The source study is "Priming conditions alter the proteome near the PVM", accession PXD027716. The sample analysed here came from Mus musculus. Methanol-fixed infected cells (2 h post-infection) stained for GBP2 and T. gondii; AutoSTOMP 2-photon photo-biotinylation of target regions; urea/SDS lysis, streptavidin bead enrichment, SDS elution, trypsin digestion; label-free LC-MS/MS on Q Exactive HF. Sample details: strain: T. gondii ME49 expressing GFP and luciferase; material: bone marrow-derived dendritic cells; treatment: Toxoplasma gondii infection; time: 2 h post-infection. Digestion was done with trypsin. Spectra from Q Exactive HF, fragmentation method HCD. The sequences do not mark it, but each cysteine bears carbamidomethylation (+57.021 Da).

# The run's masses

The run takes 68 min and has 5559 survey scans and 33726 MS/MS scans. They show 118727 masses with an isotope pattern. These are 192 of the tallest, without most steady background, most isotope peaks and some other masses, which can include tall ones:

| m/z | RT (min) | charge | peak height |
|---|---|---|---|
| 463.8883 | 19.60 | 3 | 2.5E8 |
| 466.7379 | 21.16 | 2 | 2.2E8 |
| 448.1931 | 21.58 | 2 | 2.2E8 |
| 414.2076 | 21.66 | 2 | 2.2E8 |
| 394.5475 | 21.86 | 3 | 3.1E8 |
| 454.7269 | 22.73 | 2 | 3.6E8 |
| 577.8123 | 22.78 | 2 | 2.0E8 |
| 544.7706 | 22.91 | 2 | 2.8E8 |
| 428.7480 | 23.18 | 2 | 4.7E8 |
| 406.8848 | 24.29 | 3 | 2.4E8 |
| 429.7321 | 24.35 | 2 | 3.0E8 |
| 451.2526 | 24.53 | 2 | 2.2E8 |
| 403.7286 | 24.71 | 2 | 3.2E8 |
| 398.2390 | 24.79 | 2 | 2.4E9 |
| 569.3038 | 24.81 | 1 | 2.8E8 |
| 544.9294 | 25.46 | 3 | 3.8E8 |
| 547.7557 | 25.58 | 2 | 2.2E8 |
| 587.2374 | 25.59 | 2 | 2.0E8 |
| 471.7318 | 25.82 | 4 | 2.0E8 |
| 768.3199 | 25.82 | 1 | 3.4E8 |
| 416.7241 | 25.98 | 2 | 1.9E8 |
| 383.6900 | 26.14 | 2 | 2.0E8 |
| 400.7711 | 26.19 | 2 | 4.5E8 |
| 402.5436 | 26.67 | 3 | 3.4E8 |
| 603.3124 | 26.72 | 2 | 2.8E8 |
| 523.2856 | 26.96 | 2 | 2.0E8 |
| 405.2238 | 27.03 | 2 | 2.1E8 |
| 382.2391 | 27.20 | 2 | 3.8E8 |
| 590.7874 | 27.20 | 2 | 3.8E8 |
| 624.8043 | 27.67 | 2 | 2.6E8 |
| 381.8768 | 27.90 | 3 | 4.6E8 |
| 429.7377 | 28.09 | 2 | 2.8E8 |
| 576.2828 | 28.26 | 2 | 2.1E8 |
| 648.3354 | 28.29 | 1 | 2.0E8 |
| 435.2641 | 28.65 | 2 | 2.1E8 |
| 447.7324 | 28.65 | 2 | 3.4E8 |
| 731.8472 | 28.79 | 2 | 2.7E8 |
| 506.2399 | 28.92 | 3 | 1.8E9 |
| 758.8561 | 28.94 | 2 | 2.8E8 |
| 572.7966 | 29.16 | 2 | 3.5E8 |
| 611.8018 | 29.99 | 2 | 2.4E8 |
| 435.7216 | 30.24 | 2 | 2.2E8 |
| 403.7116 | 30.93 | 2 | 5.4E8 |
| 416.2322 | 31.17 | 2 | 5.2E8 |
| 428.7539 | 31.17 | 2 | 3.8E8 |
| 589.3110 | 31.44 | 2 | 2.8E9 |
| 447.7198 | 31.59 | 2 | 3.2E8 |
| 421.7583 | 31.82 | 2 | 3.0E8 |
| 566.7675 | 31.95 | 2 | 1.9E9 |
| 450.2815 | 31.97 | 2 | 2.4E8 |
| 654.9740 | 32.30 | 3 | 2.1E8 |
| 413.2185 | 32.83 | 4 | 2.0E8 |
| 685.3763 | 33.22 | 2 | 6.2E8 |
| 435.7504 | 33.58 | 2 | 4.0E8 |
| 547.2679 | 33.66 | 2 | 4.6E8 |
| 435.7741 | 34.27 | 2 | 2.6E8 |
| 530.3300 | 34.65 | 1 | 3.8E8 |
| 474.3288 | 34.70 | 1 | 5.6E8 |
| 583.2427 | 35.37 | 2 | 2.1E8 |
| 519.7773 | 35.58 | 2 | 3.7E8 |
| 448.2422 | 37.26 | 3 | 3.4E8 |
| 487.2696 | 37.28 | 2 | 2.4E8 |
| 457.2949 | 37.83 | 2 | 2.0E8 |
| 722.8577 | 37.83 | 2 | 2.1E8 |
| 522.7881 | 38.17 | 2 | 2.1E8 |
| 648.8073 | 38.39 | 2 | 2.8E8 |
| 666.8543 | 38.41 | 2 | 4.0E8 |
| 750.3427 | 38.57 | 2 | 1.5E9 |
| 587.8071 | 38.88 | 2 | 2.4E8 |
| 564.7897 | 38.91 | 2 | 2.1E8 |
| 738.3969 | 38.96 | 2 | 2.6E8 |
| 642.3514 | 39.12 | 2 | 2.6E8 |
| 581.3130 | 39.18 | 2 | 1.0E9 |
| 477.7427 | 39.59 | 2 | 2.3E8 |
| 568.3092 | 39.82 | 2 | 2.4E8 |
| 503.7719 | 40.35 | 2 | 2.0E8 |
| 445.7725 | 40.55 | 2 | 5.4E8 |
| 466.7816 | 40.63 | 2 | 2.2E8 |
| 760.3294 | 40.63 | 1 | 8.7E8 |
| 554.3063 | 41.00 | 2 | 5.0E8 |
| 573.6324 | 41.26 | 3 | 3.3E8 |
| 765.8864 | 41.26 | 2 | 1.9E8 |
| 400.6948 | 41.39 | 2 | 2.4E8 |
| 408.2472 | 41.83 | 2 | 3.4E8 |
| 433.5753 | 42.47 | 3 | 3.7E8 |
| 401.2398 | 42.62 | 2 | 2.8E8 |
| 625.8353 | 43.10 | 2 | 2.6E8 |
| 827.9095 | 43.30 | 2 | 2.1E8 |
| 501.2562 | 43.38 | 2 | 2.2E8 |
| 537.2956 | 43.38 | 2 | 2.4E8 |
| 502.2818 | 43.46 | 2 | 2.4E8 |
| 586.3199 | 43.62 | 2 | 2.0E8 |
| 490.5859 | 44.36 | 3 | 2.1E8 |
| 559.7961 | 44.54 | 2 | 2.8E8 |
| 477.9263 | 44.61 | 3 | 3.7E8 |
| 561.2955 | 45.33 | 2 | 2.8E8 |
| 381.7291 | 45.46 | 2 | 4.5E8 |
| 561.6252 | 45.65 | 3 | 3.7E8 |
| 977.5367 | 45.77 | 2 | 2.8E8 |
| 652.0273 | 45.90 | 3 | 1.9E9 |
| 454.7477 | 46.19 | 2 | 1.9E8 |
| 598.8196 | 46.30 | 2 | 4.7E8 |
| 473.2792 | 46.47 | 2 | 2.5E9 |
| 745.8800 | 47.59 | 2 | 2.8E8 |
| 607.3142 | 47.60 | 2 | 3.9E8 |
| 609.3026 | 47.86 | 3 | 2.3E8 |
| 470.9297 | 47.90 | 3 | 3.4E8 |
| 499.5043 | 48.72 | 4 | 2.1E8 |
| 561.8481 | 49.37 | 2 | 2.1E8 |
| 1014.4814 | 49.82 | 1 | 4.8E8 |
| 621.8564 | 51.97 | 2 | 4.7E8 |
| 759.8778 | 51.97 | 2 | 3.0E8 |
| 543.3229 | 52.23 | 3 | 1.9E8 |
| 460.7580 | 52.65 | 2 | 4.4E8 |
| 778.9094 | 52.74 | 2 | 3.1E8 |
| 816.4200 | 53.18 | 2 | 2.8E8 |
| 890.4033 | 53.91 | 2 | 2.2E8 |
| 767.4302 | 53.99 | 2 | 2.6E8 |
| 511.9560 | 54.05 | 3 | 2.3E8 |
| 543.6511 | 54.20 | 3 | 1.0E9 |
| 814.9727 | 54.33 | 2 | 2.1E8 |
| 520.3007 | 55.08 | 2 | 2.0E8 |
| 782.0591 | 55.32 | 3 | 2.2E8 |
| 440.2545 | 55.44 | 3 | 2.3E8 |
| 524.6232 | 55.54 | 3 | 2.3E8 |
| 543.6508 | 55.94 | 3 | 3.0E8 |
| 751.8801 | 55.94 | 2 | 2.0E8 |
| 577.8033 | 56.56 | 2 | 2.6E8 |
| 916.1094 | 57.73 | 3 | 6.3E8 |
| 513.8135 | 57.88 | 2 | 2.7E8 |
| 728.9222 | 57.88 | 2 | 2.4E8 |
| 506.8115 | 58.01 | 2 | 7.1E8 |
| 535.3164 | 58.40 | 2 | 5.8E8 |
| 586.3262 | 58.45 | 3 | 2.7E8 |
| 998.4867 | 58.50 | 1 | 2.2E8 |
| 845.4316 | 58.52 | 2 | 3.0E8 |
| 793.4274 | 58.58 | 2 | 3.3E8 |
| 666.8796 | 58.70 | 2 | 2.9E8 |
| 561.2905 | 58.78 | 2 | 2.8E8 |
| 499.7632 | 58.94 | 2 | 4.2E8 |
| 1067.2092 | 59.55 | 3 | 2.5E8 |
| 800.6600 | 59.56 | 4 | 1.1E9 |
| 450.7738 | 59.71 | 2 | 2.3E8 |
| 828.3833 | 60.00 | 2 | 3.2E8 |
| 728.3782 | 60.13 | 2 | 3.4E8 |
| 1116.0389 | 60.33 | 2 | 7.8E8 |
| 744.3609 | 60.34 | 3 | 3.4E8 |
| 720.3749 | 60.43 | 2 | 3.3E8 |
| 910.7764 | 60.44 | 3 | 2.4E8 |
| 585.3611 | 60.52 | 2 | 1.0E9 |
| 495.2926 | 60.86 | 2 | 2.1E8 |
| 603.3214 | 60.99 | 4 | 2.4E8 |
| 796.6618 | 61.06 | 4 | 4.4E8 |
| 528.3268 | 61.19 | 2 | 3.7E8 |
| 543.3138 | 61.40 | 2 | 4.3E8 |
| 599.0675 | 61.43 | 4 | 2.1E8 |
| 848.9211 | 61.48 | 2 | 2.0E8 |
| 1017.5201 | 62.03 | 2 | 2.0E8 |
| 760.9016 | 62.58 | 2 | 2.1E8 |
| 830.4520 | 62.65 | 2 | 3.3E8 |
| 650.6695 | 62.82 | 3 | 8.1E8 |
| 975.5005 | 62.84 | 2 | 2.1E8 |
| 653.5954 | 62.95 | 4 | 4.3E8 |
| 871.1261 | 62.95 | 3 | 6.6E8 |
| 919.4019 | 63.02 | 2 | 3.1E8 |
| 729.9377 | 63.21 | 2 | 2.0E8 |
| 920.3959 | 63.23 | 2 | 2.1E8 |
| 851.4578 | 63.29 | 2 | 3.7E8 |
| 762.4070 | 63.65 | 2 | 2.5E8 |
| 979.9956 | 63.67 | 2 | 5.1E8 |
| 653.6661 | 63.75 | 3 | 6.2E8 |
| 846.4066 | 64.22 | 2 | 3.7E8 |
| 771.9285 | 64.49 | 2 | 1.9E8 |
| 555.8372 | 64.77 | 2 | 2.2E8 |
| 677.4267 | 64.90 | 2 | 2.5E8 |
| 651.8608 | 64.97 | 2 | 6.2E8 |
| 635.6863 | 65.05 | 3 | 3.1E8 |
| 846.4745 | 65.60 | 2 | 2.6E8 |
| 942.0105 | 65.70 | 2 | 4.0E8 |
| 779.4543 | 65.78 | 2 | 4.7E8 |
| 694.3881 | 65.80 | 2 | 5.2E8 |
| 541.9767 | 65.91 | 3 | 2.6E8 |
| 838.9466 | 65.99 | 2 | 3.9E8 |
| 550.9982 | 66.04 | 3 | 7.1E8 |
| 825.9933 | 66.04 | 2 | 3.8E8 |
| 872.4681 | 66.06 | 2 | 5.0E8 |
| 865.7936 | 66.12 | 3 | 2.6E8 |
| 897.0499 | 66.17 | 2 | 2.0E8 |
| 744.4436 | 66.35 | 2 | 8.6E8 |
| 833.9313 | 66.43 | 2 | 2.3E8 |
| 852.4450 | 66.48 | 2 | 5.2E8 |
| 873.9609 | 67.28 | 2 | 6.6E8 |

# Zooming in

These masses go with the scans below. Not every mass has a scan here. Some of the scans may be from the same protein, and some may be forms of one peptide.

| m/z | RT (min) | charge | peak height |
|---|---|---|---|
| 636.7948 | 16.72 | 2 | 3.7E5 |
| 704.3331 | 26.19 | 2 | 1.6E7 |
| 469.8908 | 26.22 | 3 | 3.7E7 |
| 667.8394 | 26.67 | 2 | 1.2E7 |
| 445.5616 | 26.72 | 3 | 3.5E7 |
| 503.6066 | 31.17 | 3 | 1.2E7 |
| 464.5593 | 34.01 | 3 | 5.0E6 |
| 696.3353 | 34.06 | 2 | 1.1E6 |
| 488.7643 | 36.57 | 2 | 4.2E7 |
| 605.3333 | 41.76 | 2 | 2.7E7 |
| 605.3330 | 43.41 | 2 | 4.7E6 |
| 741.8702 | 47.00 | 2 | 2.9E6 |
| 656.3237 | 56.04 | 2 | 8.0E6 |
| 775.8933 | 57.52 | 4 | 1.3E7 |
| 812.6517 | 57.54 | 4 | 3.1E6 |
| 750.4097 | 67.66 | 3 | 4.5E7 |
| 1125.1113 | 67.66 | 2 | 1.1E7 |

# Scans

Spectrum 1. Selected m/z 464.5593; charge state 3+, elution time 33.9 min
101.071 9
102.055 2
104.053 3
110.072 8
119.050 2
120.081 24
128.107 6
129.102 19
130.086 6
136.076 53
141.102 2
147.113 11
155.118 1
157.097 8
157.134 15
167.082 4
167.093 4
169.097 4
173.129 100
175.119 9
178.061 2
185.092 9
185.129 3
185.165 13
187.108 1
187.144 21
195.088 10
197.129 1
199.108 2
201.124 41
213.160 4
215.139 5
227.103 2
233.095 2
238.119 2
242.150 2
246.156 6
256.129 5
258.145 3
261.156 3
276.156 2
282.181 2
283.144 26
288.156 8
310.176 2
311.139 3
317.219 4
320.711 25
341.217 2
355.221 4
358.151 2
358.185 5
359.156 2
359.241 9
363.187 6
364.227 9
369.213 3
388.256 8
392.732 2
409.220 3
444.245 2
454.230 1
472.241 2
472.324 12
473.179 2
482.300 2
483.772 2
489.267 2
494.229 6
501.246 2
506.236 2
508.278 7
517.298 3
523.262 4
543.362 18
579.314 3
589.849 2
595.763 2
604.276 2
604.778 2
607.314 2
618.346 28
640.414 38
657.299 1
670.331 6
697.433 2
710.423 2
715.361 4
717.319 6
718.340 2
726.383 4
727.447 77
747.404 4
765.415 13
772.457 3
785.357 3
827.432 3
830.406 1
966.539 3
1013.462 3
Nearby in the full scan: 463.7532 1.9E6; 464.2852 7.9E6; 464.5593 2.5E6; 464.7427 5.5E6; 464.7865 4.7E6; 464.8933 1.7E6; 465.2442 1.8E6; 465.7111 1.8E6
Call: AIGHYDQLMSEK
Probability: 0.99
Other candidates: none
Source protein: Guanylate-binding protein 5 (Gbp5, Q8CFB4)
Interpreted peaks:
136.076  immonium Y
129.102  y1-H2O
157.134  a2
147.113  y1
101.071  immonium Q
110.072  immonium H
494.229  y4
363.187  y3
130.086  y1-NH3
185.129  b2
1013.462  y8
104.053  immonium M
785.357  b7
258.145  y2-H2O
718.340  y6-NH3
102.055  immonium E
604.778  y10 2+ iso1
276.156  y2
242.150  b3
506.236  b9-H2O 2+
607.314  y5
604.276  y10 2+
595.763  y10-NH3 2+
657.299  b6
Likely interfering peptide: TVSPALIAR (2+, m/z 464.28): y1 175.119, b2 201.124, y2 246.156, b3 288.156, y3 359.241, y4 472.324, y5 543.362, y6 640.414, y7 727.447

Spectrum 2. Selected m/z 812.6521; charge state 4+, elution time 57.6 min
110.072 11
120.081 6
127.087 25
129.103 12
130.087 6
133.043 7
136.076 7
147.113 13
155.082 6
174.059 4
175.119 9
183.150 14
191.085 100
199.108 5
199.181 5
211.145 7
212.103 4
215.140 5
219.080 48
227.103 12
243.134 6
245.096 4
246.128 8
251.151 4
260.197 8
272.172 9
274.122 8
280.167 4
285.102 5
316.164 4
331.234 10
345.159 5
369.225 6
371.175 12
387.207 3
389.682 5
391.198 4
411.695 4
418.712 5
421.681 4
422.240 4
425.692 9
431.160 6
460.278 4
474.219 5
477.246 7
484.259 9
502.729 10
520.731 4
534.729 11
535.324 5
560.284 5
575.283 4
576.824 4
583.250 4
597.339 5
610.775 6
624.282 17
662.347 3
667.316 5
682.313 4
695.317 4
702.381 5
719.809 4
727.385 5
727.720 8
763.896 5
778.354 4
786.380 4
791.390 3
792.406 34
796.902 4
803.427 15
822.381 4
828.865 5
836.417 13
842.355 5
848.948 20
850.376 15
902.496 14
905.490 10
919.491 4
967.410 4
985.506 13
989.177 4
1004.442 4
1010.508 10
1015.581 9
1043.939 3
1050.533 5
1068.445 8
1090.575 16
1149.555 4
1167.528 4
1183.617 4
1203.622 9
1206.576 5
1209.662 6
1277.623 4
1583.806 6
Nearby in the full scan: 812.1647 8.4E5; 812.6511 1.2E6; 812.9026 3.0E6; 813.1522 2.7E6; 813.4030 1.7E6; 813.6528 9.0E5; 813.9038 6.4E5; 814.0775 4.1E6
Call: M[+15.9949]APEIHM[+15.9949]PEPLCLIGSTEGHLVTNQEALK
Probability: 0.99
Other candidates: none
Source protein: Guanylate-binding protein 5 (Gbp5, Q8CFB4)
Interpreted peaks:
191.085  a2
219.080  b2
792.406  y15 2+
848.948  y16 2+
624.282  int(PEIHM[+15.9949])
1090.575  y20 2+
803.427  y7
902.496  y8
183.150  int(PL-CO)
147.113  y1
985.506  y18 2+
227.103  int(PE)
129.103  y1-H2O
371.175  int(PLC)
110.072  immonium H
534.729  b9 2+
905.490  y17 2+
1010.508  y27 3+
331.234  y3
484.259  int(PLCL)
1203.622  y22 2+
1015.581  y9
260.197  y2
274.122  int(LC)
727.720  y20 3+ iso1
1068.445  b9
246.128  int(LC-CO)
133.043  immonium C(cam)
211.145  int(PL)
477.246  int(PEIH)
155.082  b2-CH4SO
1583.806  y15
1209.662  y11
243.134  int(EI)
130.087  y1-NH3
763.896  y14 2+
727.385  y20 3+
842.355  b7
702.381  y6
215.140  int(EI-CO)
285.102  int(HM[+15.9949])
597.339  int(PLCLI)
199.108  int(PE-CO)
421.681  b7 2+
576.824  y10 2+
251.151  int(IH)
719.809  b12 2+
695.317  b6
583.250  b10 2+
460.278  y4
778.354  b7-CH4SO
245.096  int(M[+15.9949]P)
387.207  int(LCL)

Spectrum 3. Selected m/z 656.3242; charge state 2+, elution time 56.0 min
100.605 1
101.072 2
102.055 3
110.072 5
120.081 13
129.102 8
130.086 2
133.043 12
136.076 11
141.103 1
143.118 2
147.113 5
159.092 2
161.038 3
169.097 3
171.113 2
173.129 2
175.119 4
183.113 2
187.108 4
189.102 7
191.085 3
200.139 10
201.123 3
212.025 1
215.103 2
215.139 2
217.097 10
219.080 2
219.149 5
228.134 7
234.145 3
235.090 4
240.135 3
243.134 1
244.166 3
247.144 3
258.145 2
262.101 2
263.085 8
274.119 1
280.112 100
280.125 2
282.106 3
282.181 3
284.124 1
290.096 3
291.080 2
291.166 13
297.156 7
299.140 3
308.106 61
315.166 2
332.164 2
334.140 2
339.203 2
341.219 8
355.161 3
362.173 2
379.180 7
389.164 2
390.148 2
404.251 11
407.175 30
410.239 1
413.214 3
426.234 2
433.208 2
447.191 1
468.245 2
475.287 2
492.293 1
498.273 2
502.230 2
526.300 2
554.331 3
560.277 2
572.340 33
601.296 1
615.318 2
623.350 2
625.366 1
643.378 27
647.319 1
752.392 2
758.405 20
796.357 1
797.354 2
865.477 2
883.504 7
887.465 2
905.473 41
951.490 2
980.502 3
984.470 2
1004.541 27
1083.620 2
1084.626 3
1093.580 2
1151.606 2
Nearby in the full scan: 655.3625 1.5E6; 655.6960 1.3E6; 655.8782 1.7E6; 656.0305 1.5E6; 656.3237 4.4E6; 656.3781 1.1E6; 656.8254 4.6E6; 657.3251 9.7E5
Call: CFVFDAPALGSK
Probability: 0.99
Other candidates: none
Source protein: Guanylate-binding protein 5 (Gbp5, Q8CFB4)
Interpreted peaks:
280.112  a2
308.106  b2
905.473  y9
572.340  y6
407.175  b3
1004.541  y10
643.378  y7
758.405  y8
120.081  immonium F
291.166  y3
133.043  a1
404.251  y4
129.102  y1-H2O
379.180  a3
219.149  int(FV-CO)
147.113  y1
169.097  int(AP)
554.331  y6-H2O
247.144  int(FV)
355.161  int(DAPA)
290.096  b2-H2O
282.181  int(PAL)
240.135  int(APA)
234.145  y2
362.173  int(VFD)
130.086  y1-NH3
339.203  int(PALG)
143.118  int(LG-CO)
426.234  int(PALGS)
887.465  y9-H2O
475.287  y5
389.164  b3-H2O
1151.606  y11
334.140  int(FDA)
433.208  int(VFDA)
258.145  int(LGS)
171.113  int(LG)
647.319  precursor-H2O 2+
625.366  y7-H2O
141.103  int(AP-CO)
284.124  int(DAP)

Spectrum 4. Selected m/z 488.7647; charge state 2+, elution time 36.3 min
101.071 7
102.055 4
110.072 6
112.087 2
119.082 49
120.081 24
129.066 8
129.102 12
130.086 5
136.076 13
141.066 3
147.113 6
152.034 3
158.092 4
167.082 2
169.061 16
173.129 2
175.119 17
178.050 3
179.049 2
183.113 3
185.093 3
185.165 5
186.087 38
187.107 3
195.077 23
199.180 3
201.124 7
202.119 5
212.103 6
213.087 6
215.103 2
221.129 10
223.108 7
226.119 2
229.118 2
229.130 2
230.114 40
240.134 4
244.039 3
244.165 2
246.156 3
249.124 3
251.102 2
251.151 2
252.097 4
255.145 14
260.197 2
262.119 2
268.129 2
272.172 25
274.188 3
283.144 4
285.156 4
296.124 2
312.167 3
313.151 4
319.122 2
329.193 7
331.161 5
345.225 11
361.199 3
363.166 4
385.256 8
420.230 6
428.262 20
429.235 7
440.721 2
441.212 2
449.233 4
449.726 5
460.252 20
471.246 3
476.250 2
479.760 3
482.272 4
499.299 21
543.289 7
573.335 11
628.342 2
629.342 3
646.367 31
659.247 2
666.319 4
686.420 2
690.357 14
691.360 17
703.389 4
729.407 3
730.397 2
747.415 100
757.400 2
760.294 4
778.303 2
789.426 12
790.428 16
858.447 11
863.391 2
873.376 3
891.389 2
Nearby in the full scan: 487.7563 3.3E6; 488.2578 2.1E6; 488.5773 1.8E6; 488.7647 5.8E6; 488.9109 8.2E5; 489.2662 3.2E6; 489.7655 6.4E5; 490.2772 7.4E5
Call: TQTFNLPR
Probability: 0.99
Other candidates: none
Source protein: Guanylate-binding protein 5 (Gbp5, Q8CFB4)
Interpreted peaks:
747.415  y6
230.114  b2
646.367  y5
272.172  y2
120.081  immonium F
499.299  y4
175.119  y1
255.145  y2-NH3
858.447  y7-NH3
221.129  int(TF-CO)
385.256  y3
101.071  immonium Q
429.235  y7-H2O 2+
213.087  b2-NH3
212.103  b2-H2O
202.119  a2
331.161  b3
158.092  y1-NH3
313.151  b3-H2O
363.166  int(TFN)
482.272  y4-NH3
729.407  y6-H2O
479.760  precursor-H2O 2+
249.124  int(TF)
629.342  y5-NH3
112.087  immonium R-NH3
262.119  int(FN)
476.250  int(TFNL)

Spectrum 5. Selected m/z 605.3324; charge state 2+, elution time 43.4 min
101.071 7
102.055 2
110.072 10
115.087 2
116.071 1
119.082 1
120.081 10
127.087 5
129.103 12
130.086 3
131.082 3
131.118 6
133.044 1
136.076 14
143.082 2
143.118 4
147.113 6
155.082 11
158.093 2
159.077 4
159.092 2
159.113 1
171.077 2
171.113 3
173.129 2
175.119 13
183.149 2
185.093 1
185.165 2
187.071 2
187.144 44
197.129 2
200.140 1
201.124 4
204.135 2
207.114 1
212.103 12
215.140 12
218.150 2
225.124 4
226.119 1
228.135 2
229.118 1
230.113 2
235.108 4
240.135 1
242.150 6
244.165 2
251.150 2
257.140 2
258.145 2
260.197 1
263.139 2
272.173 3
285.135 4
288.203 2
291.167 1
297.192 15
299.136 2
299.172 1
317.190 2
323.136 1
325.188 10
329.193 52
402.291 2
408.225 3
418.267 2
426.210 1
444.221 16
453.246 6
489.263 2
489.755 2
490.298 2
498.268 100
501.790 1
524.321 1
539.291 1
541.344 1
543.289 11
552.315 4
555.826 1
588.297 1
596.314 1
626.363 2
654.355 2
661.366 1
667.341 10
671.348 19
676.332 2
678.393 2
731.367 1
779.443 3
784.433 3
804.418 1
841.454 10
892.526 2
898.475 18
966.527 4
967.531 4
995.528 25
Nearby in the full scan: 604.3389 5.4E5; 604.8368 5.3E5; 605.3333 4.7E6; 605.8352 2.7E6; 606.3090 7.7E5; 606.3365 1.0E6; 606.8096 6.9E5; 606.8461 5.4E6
Call: TLPGGIQVN[+0.9840]GPR
Probability: 0.99
Other candidates: none
Source protein: Guanylate-binding protein 5 (Gbp5, Q8CFB4)
Interpreted peaks:
498.268  y10 2+
329.193  y3
187.144  a2
995.528  y10
671.348  y6
898.475  y9
444.221  y4
175.119  y1
215.140  b2
212.103  int(PGG)
155.082  int(PG)
543.289  y5
325.188  int(LPGG)
841.454  y8
101.071  immonium Q
453.246  int(PGGIQ)
242.150  int(IQ)
127.087  int(PG-CO)
552.315  int(PGGIQV)
143.118  int(GI-CO)
784.433  y7
171.113  int(GI)
272.173  y2
408.225  b5-H2O
489.755  y10-NH3 2+
197.129  b2-H2O
158.093  y1-NH3
228.135  int(QV)
299.172  int(GIQ)
200.140  int(QV-CO)
426.210  y4-H2O

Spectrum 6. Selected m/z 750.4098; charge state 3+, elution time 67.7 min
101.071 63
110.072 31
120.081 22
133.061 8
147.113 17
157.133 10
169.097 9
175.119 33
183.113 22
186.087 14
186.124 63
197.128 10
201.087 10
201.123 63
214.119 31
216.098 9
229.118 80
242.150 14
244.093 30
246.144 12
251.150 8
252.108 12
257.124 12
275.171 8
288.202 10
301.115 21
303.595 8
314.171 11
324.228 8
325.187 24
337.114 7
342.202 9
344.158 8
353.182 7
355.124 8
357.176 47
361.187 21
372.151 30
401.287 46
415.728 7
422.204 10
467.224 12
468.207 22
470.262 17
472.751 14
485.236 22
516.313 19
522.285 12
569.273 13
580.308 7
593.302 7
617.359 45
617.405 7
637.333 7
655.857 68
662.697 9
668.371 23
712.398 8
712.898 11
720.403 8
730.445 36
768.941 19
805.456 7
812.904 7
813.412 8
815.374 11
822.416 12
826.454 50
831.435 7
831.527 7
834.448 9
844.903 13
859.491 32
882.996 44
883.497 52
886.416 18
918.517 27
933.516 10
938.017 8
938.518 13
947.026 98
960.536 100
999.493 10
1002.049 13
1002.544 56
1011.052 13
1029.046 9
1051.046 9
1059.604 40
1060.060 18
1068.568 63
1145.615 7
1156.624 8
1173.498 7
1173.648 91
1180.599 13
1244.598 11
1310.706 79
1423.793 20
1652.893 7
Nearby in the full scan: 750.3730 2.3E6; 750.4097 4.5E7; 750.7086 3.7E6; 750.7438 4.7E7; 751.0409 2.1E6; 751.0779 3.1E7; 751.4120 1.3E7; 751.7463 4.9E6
Call: IDQGAIDLLHNVTELTDLLR
Probability: 0.99
Other candidates: none
Source protein: Guanylate-binding protein 5 (Gbp5, Q8CFB4)
Interpreted peaks:
960.536  y8
947.026  y17 2+
1173.648  y10
229.118  b2
1310.706  y11
655.857  y11 2+
1068.568  y19 2+
201.123  a2
101.071  immonium Q
186.124  int(NV-CO)
1002.544  y18-NH3 2+
883.497  y15 2+ iso1
826.454  y14 2+
357.176  b3
401.287  y3
617.359  y5
882.996  y15 2+
1059.604  y9
730.445  y6
175.119  y1
859.491  y7
110.072  immonium H
214.119  int(NV)
244.093  int(DQ)
372.151  int(DQGA)
918.517  y16 2+
468.207  b5-NH3
485.236  b5
301.115  int(DQG)
1423.793  y12
768.941  y13 2+
516.313  y4
1060.060  y19-NH3 2+
242.150  int(GAI)
186.087  int(QG)
1011.052  y18 2+
1002.049  y18-H2O 2+
938.518  y17-NH3 2+
252.108  int(HN)
467.224  b5-H2O
257.124  int(QGA)
712.898  y12 2+ iso1
288.202  y2
216.098  int(DQ-CO)
342.202  int(IDL)
1029.046  b19-H2O 2+
251.150  int(LH)
938.017  y17-H2O 2+
1156.624  y10-NH3
712.398  y12 2+
580.308  b6-H2O

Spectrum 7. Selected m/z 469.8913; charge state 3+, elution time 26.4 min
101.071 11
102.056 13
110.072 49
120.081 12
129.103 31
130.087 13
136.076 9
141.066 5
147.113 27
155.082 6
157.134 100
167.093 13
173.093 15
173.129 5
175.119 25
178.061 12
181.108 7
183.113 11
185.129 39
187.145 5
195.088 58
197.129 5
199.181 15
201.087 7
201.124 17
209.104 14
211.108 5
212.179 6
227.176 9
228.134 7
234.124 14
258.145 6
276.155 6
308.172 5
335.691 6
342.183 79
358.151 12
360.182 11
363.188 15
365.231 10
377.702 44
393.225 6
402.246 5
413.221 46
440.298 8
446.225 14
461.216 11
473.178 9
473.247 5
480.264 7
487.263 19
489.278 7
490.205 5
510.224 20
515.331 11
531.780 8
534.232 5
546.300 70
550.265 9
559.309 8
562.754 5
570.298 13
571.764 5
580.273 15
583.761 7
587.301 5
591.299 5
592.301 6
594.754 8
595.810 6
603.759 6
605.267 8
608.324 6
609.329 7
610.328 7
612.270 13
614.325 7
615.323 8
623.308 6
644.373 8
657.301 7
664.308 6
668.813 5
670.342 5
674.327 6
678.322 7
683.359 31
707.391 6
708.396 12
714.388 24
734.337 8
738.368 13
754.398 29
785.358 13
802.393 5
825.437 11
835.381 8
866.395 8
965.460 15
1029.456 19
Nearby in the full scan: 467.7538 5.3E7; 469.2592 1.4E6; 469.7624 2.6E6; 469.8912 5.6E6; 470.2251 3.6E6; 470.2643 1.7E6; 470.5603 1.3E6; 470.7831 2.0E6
Relative to scan 1, the neutral mass is about 16.00 Da heavier. Recurring here: that scan's b2, b6, b7, y1, y2 and y3. Moved by the same mass, divided by the ion's charge: that scan's y4 to 510.224, y5 to 623.308, y8 to 1029.456, y10 2+ to 612.270.
Call: AIGHYDQLM[+15.9949]SEK
Probability: 0.99
Other candidates: none
Source protein: Guanylate-binding protein 5 (Gbp5, Q8CFB4)
Interpreted peaks:
157.134  a2
110.072  immonium H
185.129  b2
129.103  y1-H2O
147.113  y1
510.224  y4
1029.456  y8
173.093  y3-H2O 2+
965.460  y8-CH4SO
363.188  y3
580.273  y10-CH4SO 2+
446.225  y4-CH4SO
612.270  y10 2+
785.358  b7
130.087  y1-NH3
102.056  immonium E
358.151  int(GHY)
101.071  immonium Q
473.178  int(GHYD)
136.076  immonium Y
734.337  y6-NH3
559.309  y5-CH4SO
866.395  y7
583.761  y9 2+
657.301  b6
603.759  y10-NH3 2+
258.145  y2-H2O
276.155  y2
623.308  y5
308.172  int(IGH)
668.813  y11 2+
802.393  y7-CH4SO

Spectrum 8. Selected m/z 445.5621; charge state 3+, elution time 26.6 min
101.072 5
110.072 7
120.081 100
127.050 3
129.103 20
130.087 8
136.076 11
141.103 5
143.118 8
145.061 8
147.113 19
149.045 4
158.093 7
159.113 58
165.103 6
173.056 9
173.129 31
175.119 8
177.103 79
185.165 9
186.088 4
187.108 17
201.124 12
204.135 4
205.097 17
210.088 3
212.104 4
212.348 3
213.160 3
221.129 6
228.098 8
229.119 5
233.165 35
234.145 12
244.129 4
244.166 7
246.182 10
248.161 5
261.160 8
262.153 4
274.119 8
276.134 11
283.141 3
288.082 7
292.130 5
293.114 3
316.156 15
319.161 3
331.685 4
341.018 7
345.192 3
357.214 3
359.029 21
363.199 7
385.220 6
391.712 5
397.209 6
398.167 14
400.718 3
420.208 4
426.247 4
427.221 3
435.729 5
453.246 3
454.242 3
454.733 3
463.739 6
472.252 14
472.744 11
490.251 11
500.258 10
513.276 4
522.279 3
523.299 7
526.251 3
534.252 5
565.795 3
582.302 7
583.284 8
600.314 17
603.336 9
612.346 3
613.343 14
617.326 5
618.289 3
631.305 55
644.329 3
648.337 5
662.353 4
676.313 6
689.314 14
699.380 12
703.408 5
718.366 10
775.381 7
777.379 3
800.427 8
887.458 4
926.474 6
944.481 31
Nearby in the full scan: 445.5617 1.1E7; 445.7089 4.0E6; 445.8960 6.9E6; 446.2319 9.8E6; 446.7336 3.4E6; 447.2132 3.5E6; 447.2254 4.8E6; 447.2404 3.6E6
Call: GFSVGSTVQSHTK
Probability: 0.99
Other candidates: none
Source protein: Guanylate-binding protein 5 (Gbp5, Q8CFB4)
Interpreted peaks:
120.081  immonium F
177.103  a2
944.481  y9
129.103  y1-H2O
147.113  y1
600.314  y5
205.097  b2
472.252  y4
699.380  y6
472.744  y9 2+
130.087  y1-NH3
800.427  y7
583.284  y5-NH3
274.119  b3-H2O
110.072  immonium H
582.302  y5-H2O
463.739  y9-H2O 2+
385.220  y3
926.474  y9-H2O
248.161  y2
391.712  y7-H2O 2+
292.130  b3
101.072  immonium Q
887.458  y8
244.129  int(SVG)
513.276  y10-H2O 2+
522.279  y10 2+
618.289  b7-H2O
565.795  y11 2+
400.718  y7 2+
454.242  y4-H2O

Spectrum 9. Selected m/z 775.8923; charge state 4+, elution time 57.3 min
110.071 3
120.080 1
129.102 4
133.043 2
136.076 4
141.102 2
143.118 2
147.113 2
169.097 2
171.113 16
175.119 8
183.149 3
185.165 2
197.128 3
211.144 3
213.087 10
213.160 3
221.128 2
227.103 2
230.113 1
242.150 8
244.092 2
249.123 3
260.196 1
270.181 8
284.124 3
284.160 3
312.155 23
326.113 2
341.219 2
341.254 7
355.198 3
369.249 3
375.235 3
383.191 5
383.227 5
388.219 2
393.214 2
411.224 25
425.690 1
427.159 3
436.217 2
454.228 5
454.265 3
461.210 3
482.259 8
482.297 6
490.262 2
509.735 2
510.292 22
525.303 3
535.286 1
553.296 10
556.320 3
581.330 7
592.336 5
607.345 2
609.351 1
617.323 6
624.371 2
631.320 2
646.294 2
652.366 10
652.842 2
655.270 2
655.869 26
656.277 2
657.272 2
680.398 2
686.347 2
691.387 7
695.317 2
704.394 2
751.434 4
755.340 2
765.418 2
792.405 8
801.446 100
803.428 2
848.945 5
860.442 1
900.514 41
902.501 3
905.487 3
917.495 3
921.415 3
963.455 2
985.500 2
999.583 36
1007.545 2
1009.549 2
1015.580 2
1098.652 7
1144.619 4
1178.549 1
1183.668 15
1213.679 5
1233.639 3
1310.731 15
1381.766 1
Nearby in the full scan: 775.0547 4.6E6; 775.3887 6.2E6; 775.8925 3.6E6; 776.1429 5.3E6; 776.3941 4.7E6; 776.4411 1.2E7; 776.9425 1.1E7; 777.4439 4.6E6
Against scan 2, the neutral mass is about 147.04 Da lighter. The peaks in common include that scan's y2, y7, y8, y9, y15 2+, y16 2+, y17 2+ and y18 2+. Moved by the same mass, divided by the ion's charge: that scan's b7 to 695.317 (b6 here), b9 to 921.415 (b8 here), b9 2+ to 461.210 (b8 2+ here), b10 2+ to 509.735 (b9 2+ here), b12 2+ to 646.294 (b11 2+ here).
Call: APEIHM[+15.9949]PEPLCLIGSTEGHLVTNQEALK
Probability: 0.90
Other candidates: none
Source protein: Guanylate-binding protein 5 (Gbp5, Q8CFB4)
Interpreted peaks:
411.224  b4
792.405  y15 2+
848.945  y16 2+
383.227  a4
129.102  y1-H2O
905.487  y17 2+
902.501  y8
921.415  b8
461.210  b8 2+
110.071  immonium H
147.113  y1
985.500  y18 2+
646.294  b11 2+
803.428  y7
393.214  b4-H2O
169.097  b2
141.102  a2
133.043  immonium C(cam)
695.317  b6
1015.580  y9
631.320  b6-CH4SO
509.735  b9 2+
260.196  y2
Likely interfering peptide: VAAPDVVVPTLDTVR (2+, m/z 776.44): b2 171.113, y1 175.119, b3 242.150, y3 375.235, b5 454.228, y4 490.262, b6 553.296, b7 652.366, y6 704.394, b8 751.434, y7 801.446, y8 900.514, y9 999.583, y10 1098.652, y11 1213.679, y12 1310.731, y13 1381.766

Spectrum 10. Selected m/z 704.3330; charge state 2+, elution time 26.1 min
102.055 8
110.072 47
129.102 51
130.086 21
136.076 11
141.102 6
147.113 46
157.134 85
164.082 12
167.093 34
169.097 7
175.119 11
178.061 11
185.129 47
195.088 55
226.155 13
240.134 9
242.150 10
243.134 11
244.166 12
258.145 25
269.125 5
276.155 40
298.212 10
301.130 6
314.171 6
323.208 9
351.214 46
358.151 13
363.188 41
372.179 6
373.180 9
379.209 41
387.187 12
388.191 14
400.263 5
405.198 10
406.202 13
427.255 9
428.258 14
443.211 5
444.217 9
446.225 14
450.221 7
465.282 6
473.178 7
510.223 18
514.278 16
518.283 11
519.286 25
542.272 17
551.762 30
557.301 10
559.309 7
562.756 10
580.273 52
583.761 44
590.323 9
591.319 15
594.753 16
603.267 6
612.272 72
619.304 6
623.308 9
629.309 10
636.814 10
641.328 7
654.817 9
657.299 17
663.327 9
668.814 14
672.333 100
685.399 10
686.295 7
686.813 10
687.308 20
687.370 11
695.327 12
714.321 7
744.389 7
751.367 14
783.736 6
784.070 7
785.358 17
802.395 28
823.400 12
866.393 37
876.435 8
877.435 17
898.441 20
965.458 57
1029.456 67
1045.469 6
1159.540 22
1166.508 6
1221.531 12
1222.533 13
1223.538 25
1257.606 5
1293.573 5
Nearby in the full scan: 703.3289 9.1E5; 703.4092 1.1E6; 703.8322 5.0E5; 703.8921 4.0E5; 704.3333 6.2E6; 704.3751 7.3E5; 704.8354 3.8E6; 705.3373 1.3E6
Same neutral mass as scan 7, in a different charge state and at about the same time. The peaks in common include scan 7's y3, y4, y5, y7, y8, y9 2+, y10 2+ and y11 2+.
Call: AIGHYDQLM[+15.9949]SEK
Probability: 0.99
Other candidates: none
Source protein: Guanylate-binding protein 5 (Gbp5, Q8CFB4)
Interpreted peaks:
672.333  precursor-CH4SO 2+
157.134  a2
612.272  y10 2+
1029.456  y8
965.458  y8-CH4SO
195.088  int(GH)
580.273  y10-CH4SO 2+
129.102  y1-H2O
110.072  immonium H
185.129  b2
351.214  a4
147.113  y1
583.761  y9 2+
379.209  b4
363.188  y3
276.155  y2
866.393  y7
167.093  int(GH-CO)
551.762  y9-CH4SO 2+
802.395  y7-CH4SO
258.145  y2-H2O
1223.538  y10
1159.540  y10-CH4SO
130.086  y1-NH3
898.441  b8
510.223  y4
785.358  b7
542.272  b5
657.299  b6
514.278  a5
751.367  y6
668.814  y11 2+
446.225  y4-CH4SO
358.151  int(GHY)
695.327  precursor-H2O 2+
687.370  y6-CH4SO
136.076  immonium Y
242.150  b3
629.309  a6
636.814  y11-CH4SO 2+
623.308  y5
102.055  immonium E
559.309  y5-CH4SO
473.178  int(GHYD)
1166.508  y9
301.130  int(HY)
603.267  y10-H2O 2+
1045.469  b9

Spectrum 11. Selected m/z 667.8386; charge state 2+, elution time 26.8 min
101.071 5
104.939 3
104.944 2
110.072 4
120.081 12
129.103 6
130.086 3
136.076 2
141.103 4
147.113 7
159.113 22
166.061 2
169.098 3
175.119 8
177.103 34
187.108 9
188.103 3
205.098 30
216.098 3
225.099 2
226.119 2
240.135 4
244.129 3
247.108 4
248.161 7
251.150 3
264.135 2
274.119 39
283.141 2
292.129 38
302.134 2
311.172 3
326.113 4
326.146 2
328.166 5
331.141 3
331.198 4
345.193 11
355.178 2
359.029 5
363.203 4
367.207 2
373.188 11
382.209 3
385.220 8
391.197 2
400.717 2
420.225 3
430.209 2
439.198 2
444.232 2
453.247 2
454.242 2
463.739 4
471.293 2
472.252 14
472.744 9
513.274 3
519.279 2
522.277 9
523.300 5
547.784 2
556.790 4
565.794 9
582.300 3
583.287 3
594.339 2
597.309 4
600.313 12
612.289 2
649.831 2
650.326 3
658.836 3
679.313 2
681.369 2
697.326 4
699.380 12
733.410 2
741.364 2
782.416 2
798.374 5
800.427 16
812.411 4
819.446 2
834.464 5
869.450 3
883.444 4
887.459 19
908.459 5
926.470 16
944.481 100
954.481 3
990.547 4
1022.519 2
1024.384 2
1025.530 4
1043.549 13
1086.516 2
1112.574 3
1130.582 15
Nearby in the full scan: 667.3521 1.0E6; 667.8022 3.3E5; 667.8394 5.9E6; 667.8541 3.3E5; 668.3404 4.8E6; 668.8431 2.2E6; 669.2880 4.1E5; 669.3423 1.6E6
Same neutral mass as scan 8, at another charge and at about the same time. Shared peaks include scan 8's y6, y7, y7 2+, y8, y9, y9 2+, y10 2+ and y11 2+.
Call: GFSVGSTVQSHTK
Probability: 0.99
Other candidates: none
Source protein: Guanylate-binding protein 5 (Gbp5, Q8CFB4)
Interpreted peaks:
944.481  y9
274.119  b3-H2O
292.129  b3
177.103  a2
205.098  b2
159.113  int(SV-CO)
887.459  y8
800.427  y7
926.470  y9-H2O
1130.582  y11
472.252  y4
1043.549  y10
120.081  immonium F
699.380  y6
600.313  y5
373.188  b4-H2O
187.108  int(SV)
565.794  y11 2+
522.277  y10 2+
472.744  y9 2+
385.220  y3
248.161  y2
147.113  y1
129.103  y1-H2O
101.071  immonium Q
556.790  y11-H2O 2+
110.072  immonium H
463.739  y9-H2O 2+
1025.530  y10-H2O
363.203  a4
658.836  precursor-H2O 2+
169.098  int(SV-H2O)
582.300  y5-H2O
130.086  y1-NH3
1112.574  y11-H2O
188.103  int(QS-CO)
513.274  y10-H2O 2+
244.129  int(SVG)
583.287  y5-NH3
869.450  y8-H2O
216.098  int(QS)
454.242  y4-H2O
367.207  y3-H2O
444.232  y8 2+
326.146  int(SHT)
225.099  int(SH)
430.209  b5-H2O
226.119  int(SVG-H2O)
782.416  y7-H2O
264.135  a3
681.369  y6-H2O
400.717  y7 2+
391.197  b4

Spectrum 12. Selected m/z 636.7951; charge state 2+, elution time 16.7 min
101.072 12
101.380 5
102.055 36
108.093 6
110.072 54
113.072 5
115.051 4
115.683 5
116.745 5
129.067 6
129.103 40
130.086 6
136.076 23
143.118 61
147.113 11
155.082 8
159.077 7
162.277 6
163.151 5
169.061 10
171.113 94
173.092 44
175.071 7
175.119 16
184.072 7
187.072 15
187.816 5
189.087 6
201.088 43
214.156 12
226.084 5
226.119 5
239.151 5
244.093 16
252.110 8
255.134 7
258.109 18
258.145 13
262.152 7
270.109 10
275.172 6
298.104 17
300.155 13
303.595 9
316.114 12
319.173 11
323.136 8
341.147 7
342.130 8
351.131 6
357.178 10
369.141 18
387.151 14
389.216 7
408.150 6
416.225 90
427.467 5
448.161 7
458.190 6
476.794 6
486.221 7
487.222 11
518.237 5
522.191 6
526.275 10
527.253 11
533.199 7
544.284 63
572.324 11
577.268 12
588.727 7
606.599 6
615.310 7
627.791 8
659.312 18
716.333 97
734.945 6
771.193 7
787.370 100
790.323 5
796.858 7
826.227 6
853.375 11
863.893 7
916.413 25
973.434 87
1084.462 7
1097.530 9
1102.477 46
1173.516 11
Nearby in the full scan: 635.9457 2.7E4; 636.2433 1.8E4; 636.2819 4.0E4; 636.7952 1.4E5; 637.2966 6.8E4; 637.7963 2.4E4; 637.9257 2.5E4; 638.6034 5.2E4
Call: VAEGEAGDQPGSR
Probability: 0.99
Other candidates: none
Source protein: Target of EGR1 protein 1 (Toe1, Q9D2E2)
Interpreted peaks:
787.370  y8
716.333  y7
171.113  b2
416.225  y4
973.434  y10
544.284  y5
143.118  a2
1102.477  y11
173.092  int(AE-CO)
201.088  int(AE)
102.055  immonium E
916.413  y9
258.109  int(AEG)
659.312  y6
298.104  int(EGE-H2O)
244.093  int(DQ)
175.119  y1
187.072  int(EG)
387.151  int(AEGE)
300.155  b3
316.114  int(EGE)
101.072  immonium Q
527.253  y5-NH3
1173.516  y12
319.173  y3
487.222  y10 2+
357.178  b4
169.061  int(EG-H2O)
526.275  y5-H2O
627.791  precursor-H2O 2+
155.082  int(PG)
341.147  int(DQP)
262.152  y2
486.221  b5
159.077  int(EG-CO)
1084.462  y11-H2O
129.067  int(AG)
226.119  int(QP)

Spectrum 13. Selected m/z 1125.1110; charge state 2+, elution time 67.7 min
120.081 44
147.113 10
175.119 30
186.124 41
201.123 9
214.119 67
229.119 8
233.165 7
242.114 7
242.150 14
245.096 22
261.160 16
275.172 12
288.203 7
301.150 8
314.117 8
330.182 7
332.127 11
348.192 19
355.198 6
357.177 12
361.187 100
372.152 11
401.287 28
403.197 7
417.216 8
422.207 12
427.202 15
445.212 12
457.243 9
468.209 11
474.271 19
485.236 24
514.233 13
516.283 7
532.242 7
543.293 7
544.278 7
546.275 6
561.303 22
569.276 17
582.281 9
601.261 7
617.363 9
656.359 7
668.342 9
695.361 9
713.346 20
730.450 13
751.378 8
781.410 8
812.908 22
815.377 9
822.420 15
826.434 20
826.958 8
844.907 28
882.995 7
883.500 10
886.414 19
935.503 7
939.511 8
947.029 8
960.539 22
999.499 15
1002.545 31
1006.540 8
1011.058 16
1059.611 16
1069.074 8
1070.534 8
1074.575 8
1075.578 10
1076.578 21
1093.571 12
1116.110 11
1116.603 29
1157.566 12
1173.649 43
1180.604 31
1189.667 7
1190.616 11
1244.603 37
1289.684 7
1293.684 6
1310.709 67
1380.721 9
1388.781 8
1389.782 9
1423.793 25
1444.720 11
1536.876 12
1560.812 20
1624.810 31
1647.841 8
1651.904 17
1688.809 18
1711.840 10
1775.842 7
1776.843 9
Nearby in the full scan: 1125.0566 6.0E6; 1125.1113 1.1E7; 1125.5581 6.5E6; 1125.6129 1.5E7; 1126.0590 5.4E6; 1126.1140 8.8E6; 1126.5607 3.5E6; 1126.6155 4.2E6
The same neutral mass as scan 6, at another charge and at about the same time. The peaks in common include that scan's y8, y9, y10, y11, y12, y15 2+, y17 2+ and y18 2+.
Call: IDQGAIDLLHNVTELTDLLR
Probability: 0.99
Other candidates: none
Source protein: Guanylate-binding protein 5 (Gbp5, Q8CFB4)
Interpreted peaks:
1310.709  y11
1173.649  y10
1002.545  y18-NH3 2+
175.119  y1
1116.603  precursor-NH3 2+
401.287  y3
1423.793  y12
485.236  b5
960.539  y8
1076.578  b10
826.434  b8
713.346  b7
1651.904  y14
1011.058  y18 2+
1059.611  y9
242.150  int(GAI)
730.450  y6
1536.876  y13
357.177  b3
1190.616  b11
468.209  b5-NH3
372.152  int(DQGA)
1116.110  precursor-H2O 2+
883.500  y15 2+ iso1
201.123  a2
617.363  y5
457.243  a5
947.029  y17 2+
229.119  b2
939.511  b9
882.995  y15 2+
288.203  y2
1289.684  b12
1293.684  y11-NH3

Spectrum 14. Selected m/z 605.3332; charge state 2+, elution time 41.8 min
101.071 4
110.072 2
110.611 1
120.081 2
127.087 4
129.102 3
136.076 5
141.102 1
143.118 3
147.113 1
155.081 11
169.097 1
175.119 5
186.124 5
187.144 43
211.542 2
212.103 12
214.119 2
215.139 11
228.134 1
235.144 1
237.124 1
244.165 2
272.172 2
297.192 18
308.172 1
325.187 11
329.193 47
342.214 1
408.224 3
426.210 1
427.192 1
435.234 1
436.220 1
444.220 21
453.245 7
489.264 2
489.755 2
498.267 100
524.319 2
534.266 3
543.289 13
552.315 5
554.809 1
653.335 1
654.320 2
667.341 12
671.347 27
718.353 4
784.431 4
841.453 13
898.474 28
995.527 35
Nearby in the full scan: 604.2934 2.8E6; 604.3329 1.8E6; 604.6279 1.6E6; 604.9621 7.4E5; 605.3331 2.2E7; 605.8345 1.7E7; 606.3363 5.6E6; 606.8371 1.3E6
The same precursor as scan 5, but 2 min earlier. Recurring here: that scan's y4, y5, y6, y7, y8, y9, y10 and y10 2+.
Call: TLPGGIQVN[+0.9840]GPR
Probability: 0.99
Other candidates: none
Source protein: Guanylate-binding protein 5 (Gbp5, Q8CFB4)
Interpreted peaks:
498.267  y10 2+
329.193  y3
187.144  a2
995.527  y10
898.474  y9
671.347  y6
444.220  y4
543.289  y5
841.453  y8
212.103  int(PGG)
325.187  int(LPGG)
155.081  int(PG)
215.139  b2
453.245  int(PGGIQ)
552.315  int(PGGIQV)
175.119  y1
784.431  y7
127.087  int(PG-CO)
101.071  immonium Q
408.224  b5-H2O
654.320  y6-NH3
489.755  y10-NH3 2+
272.172  y2
228.134  int(QV)
426.210  y4-H2O
554.809  y11 2+
427.192  y4-NH3

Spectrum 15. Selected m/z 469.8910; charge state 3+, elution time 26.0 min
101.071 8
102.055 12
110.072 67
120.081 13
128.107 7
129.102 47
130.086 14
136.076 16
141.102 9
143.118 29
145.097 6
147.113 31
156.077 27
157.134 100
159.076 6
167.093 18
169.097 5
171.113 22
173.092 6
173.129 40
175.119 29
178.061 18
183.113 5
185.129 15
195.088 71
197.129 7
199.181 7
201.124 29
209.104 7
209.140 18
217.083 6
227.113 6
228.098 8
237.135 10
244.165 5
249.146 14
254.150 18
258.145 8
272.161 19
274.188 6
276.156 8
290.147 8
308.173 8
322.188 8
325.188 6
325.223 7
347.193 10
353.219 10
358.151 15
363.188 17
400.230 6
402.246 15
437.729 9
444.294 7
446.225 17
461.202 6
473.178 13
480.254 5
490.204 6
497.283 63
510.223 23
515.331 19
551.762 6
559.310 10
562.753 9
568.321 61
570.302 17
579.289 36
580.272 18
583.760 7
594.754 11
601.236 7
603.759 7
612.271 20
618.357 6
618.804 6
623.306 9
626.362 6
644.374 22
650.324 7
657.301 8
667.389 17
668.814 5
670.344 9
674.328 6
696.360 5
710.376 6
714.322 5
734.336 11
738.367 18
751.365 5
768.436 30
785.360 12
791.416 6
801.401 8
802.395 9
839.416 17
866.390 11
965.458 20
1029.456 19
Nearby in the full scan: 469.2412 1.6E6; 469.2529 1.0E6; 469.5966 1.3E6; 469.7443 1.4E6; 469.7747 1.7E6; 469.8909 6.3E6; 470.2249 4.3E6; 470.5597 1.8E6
The same neutral mass as scan 10, in a different charge state and at about the same time. Shared peaks include scan 10's y4, y5, y6, y7, y8, y9 2+, y10 2+ and y11 2+.
Call: AIGHYDQLM[+15.9949]SEK
Probability: 0.99
Other candidates: none
Source protein: Guanylate-binding protein 5 (Gbp5, Q8CFB4)
Interpreted peaks:
157.134  a2
110.072  immonium H
129.102  y1-H2O
147.113  y1
510.223  y4
612.271  y10 2+
965.458  y8-CH4SO
1029.456  y8
580.272  y10-CH4SO 2+
363.188  y3
446.225  y4-CH4SO
136.076  immonium Y
358.151  int(GHY)
185.129  b2
130.086  y1-NH3
473.178  int(GHYD)
785.360  b7
102.055  immonium E
734.336  y6-NH3
866.390  y7
559.310  y5-CH4SO
802.395  y7-CH4SO
623.306  y5
657.301  b6
308.173  int(IGH)
258.145  y2-H2O
276.156  y2
101.071  immonium Q
583.760  y9 2+
603.759  y10-NH3 2+
551.762  y9-CH4SO 2+
173.092  y3-H2O 2+
751.365  y6
668.814  y11 2+
Likely interfering peptide: KPHAESLELQVR (3+, m/z 469.60): y1 175.119, y2 274.188, y3 402.246, y4 515.331, y5 644.374, b6 650.324

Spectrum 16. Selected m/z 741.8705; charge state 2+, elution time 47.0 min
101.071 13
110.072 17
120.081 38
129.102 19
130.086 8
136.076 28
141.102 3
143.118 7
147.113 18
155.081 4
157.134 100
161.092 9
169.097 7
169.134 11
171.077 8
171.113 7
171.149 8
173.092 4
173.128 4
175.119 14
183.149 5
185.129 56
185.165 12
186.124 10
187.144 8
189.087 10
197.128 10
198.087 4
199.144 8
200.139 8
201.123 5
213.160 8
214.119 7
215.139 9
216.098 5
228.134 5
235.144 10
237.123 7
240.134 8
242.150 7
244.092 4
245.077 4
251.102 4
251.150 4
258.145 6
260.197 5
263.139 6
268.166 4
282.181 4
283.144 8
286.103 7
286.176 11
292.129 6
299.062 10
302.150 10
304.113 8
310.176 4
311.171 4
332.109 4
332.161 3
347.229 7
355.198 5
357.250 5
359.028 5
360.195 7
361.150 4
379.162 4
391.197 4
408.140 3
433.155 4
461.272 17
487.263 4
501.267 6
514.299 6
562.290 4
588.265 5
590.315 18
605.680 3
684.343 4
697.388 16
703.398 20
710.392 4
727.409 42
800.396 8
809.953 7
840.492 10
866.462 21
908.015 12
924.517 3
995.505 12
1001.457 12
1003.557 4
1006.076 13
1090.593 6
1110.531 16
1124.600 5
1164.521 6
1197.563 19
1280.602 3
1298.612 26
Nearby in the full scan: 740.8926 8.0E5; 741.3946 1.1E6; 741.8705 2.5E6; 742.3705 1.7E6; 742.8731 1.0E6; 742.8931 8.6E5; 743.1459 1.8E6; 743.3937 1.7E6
Call: AITSDEYLENSLK
Probability: 0.99
Other candidates: none
Source protein: Guanylate-binding protein 5 (Gbp5, Q8CFB4)
Interpreted peaks:
157.134  a2
185.129  b2
136.076  immonium Y
1298.612  y11
866.462  y7
703.398  y6
129.102  y1-H2O
1197.563  y10
590.315  y5
147.113  y1
461.272  y4
1110.531  y9
995.505  y8
286.176  b3
130.086  y1-NH3
304.113  int(TSD)
347.229  y3
286.103  int(TSD-H2O)
260.197  y2
355.198  b4-H2O
268.166  b3-H2O
433.155  int(TSDE)
332.109  int(SDE)
1280.602  y11-H2O
408.140  int(DEY)

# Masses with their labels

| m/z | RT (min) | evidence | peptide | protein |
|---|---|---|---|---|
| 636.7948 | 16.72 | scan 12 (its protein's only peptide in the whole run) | VAEGEAGDQPGSR | Toe1 (rests on one peptide) |
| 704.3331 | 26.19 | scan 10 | AIGHYDQLM[+15.9949]SEK | Gbp5 |
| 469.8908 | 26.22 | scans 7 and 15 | AIGHYDQLM[+15.9949]SEK | Gbp5 |
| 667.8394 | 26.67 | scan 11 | GFSVGSTVQSHTK | Gbp5 |
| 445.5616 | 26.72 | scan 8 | GFSVGSTVQSHTK | Gbp5 |
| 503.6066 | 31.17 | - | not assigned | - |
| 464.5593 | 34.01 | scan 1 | AIGHYDQLMSEK | Gbp5 |
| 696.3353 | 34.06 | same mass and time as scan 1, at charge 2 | AIGHYDQLMSEK | Gbp5 |
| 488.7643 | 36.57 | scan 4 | TQTFNLPR | Gbp5 |
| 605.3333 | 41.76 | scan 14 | TLPGGIQVN[+0.9840]GPR | Gbp5 |
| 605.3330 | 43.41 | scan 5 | TLPGGIQVN[+0.9840]GPR | Gbp5 |
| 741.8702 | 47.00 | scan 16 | AITSDEYLENSLK | Gbp5 |
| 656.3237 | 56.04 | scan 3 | CFVFDAPALGSK | Gbp5 |
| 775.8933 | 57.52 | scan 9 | APEIHM[+15.9949]PEPLCLIGSTEGHLVTNQEALK | Gbp5 |
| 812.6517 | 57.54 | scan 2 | M[+15.9949]APEIHM[+15.9949]PEPLCLIGSTEGHLVTNQEALK | Gbp5 |
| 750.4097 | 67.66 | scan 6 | IDQGAIDLLHNVTELTDLLR | Gbp5 |
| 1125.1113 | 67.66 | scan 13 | IDQGAIDLLHNVTELTDLLR | Gbp5 |

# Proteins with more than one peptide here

- Scans 1, 2, 3, 4, 5, 6, 7, 8, 9, 10, 11, 13, 14, 15 and 16: 9 peptides of Guanylate-binding protein 5 (Gbp5, Q8CFB4). These scans cover residues 1-29, 64-76, 134-153, 194-206, 215-222, 234-245, 280-291 and 330-341 of its 590 residues.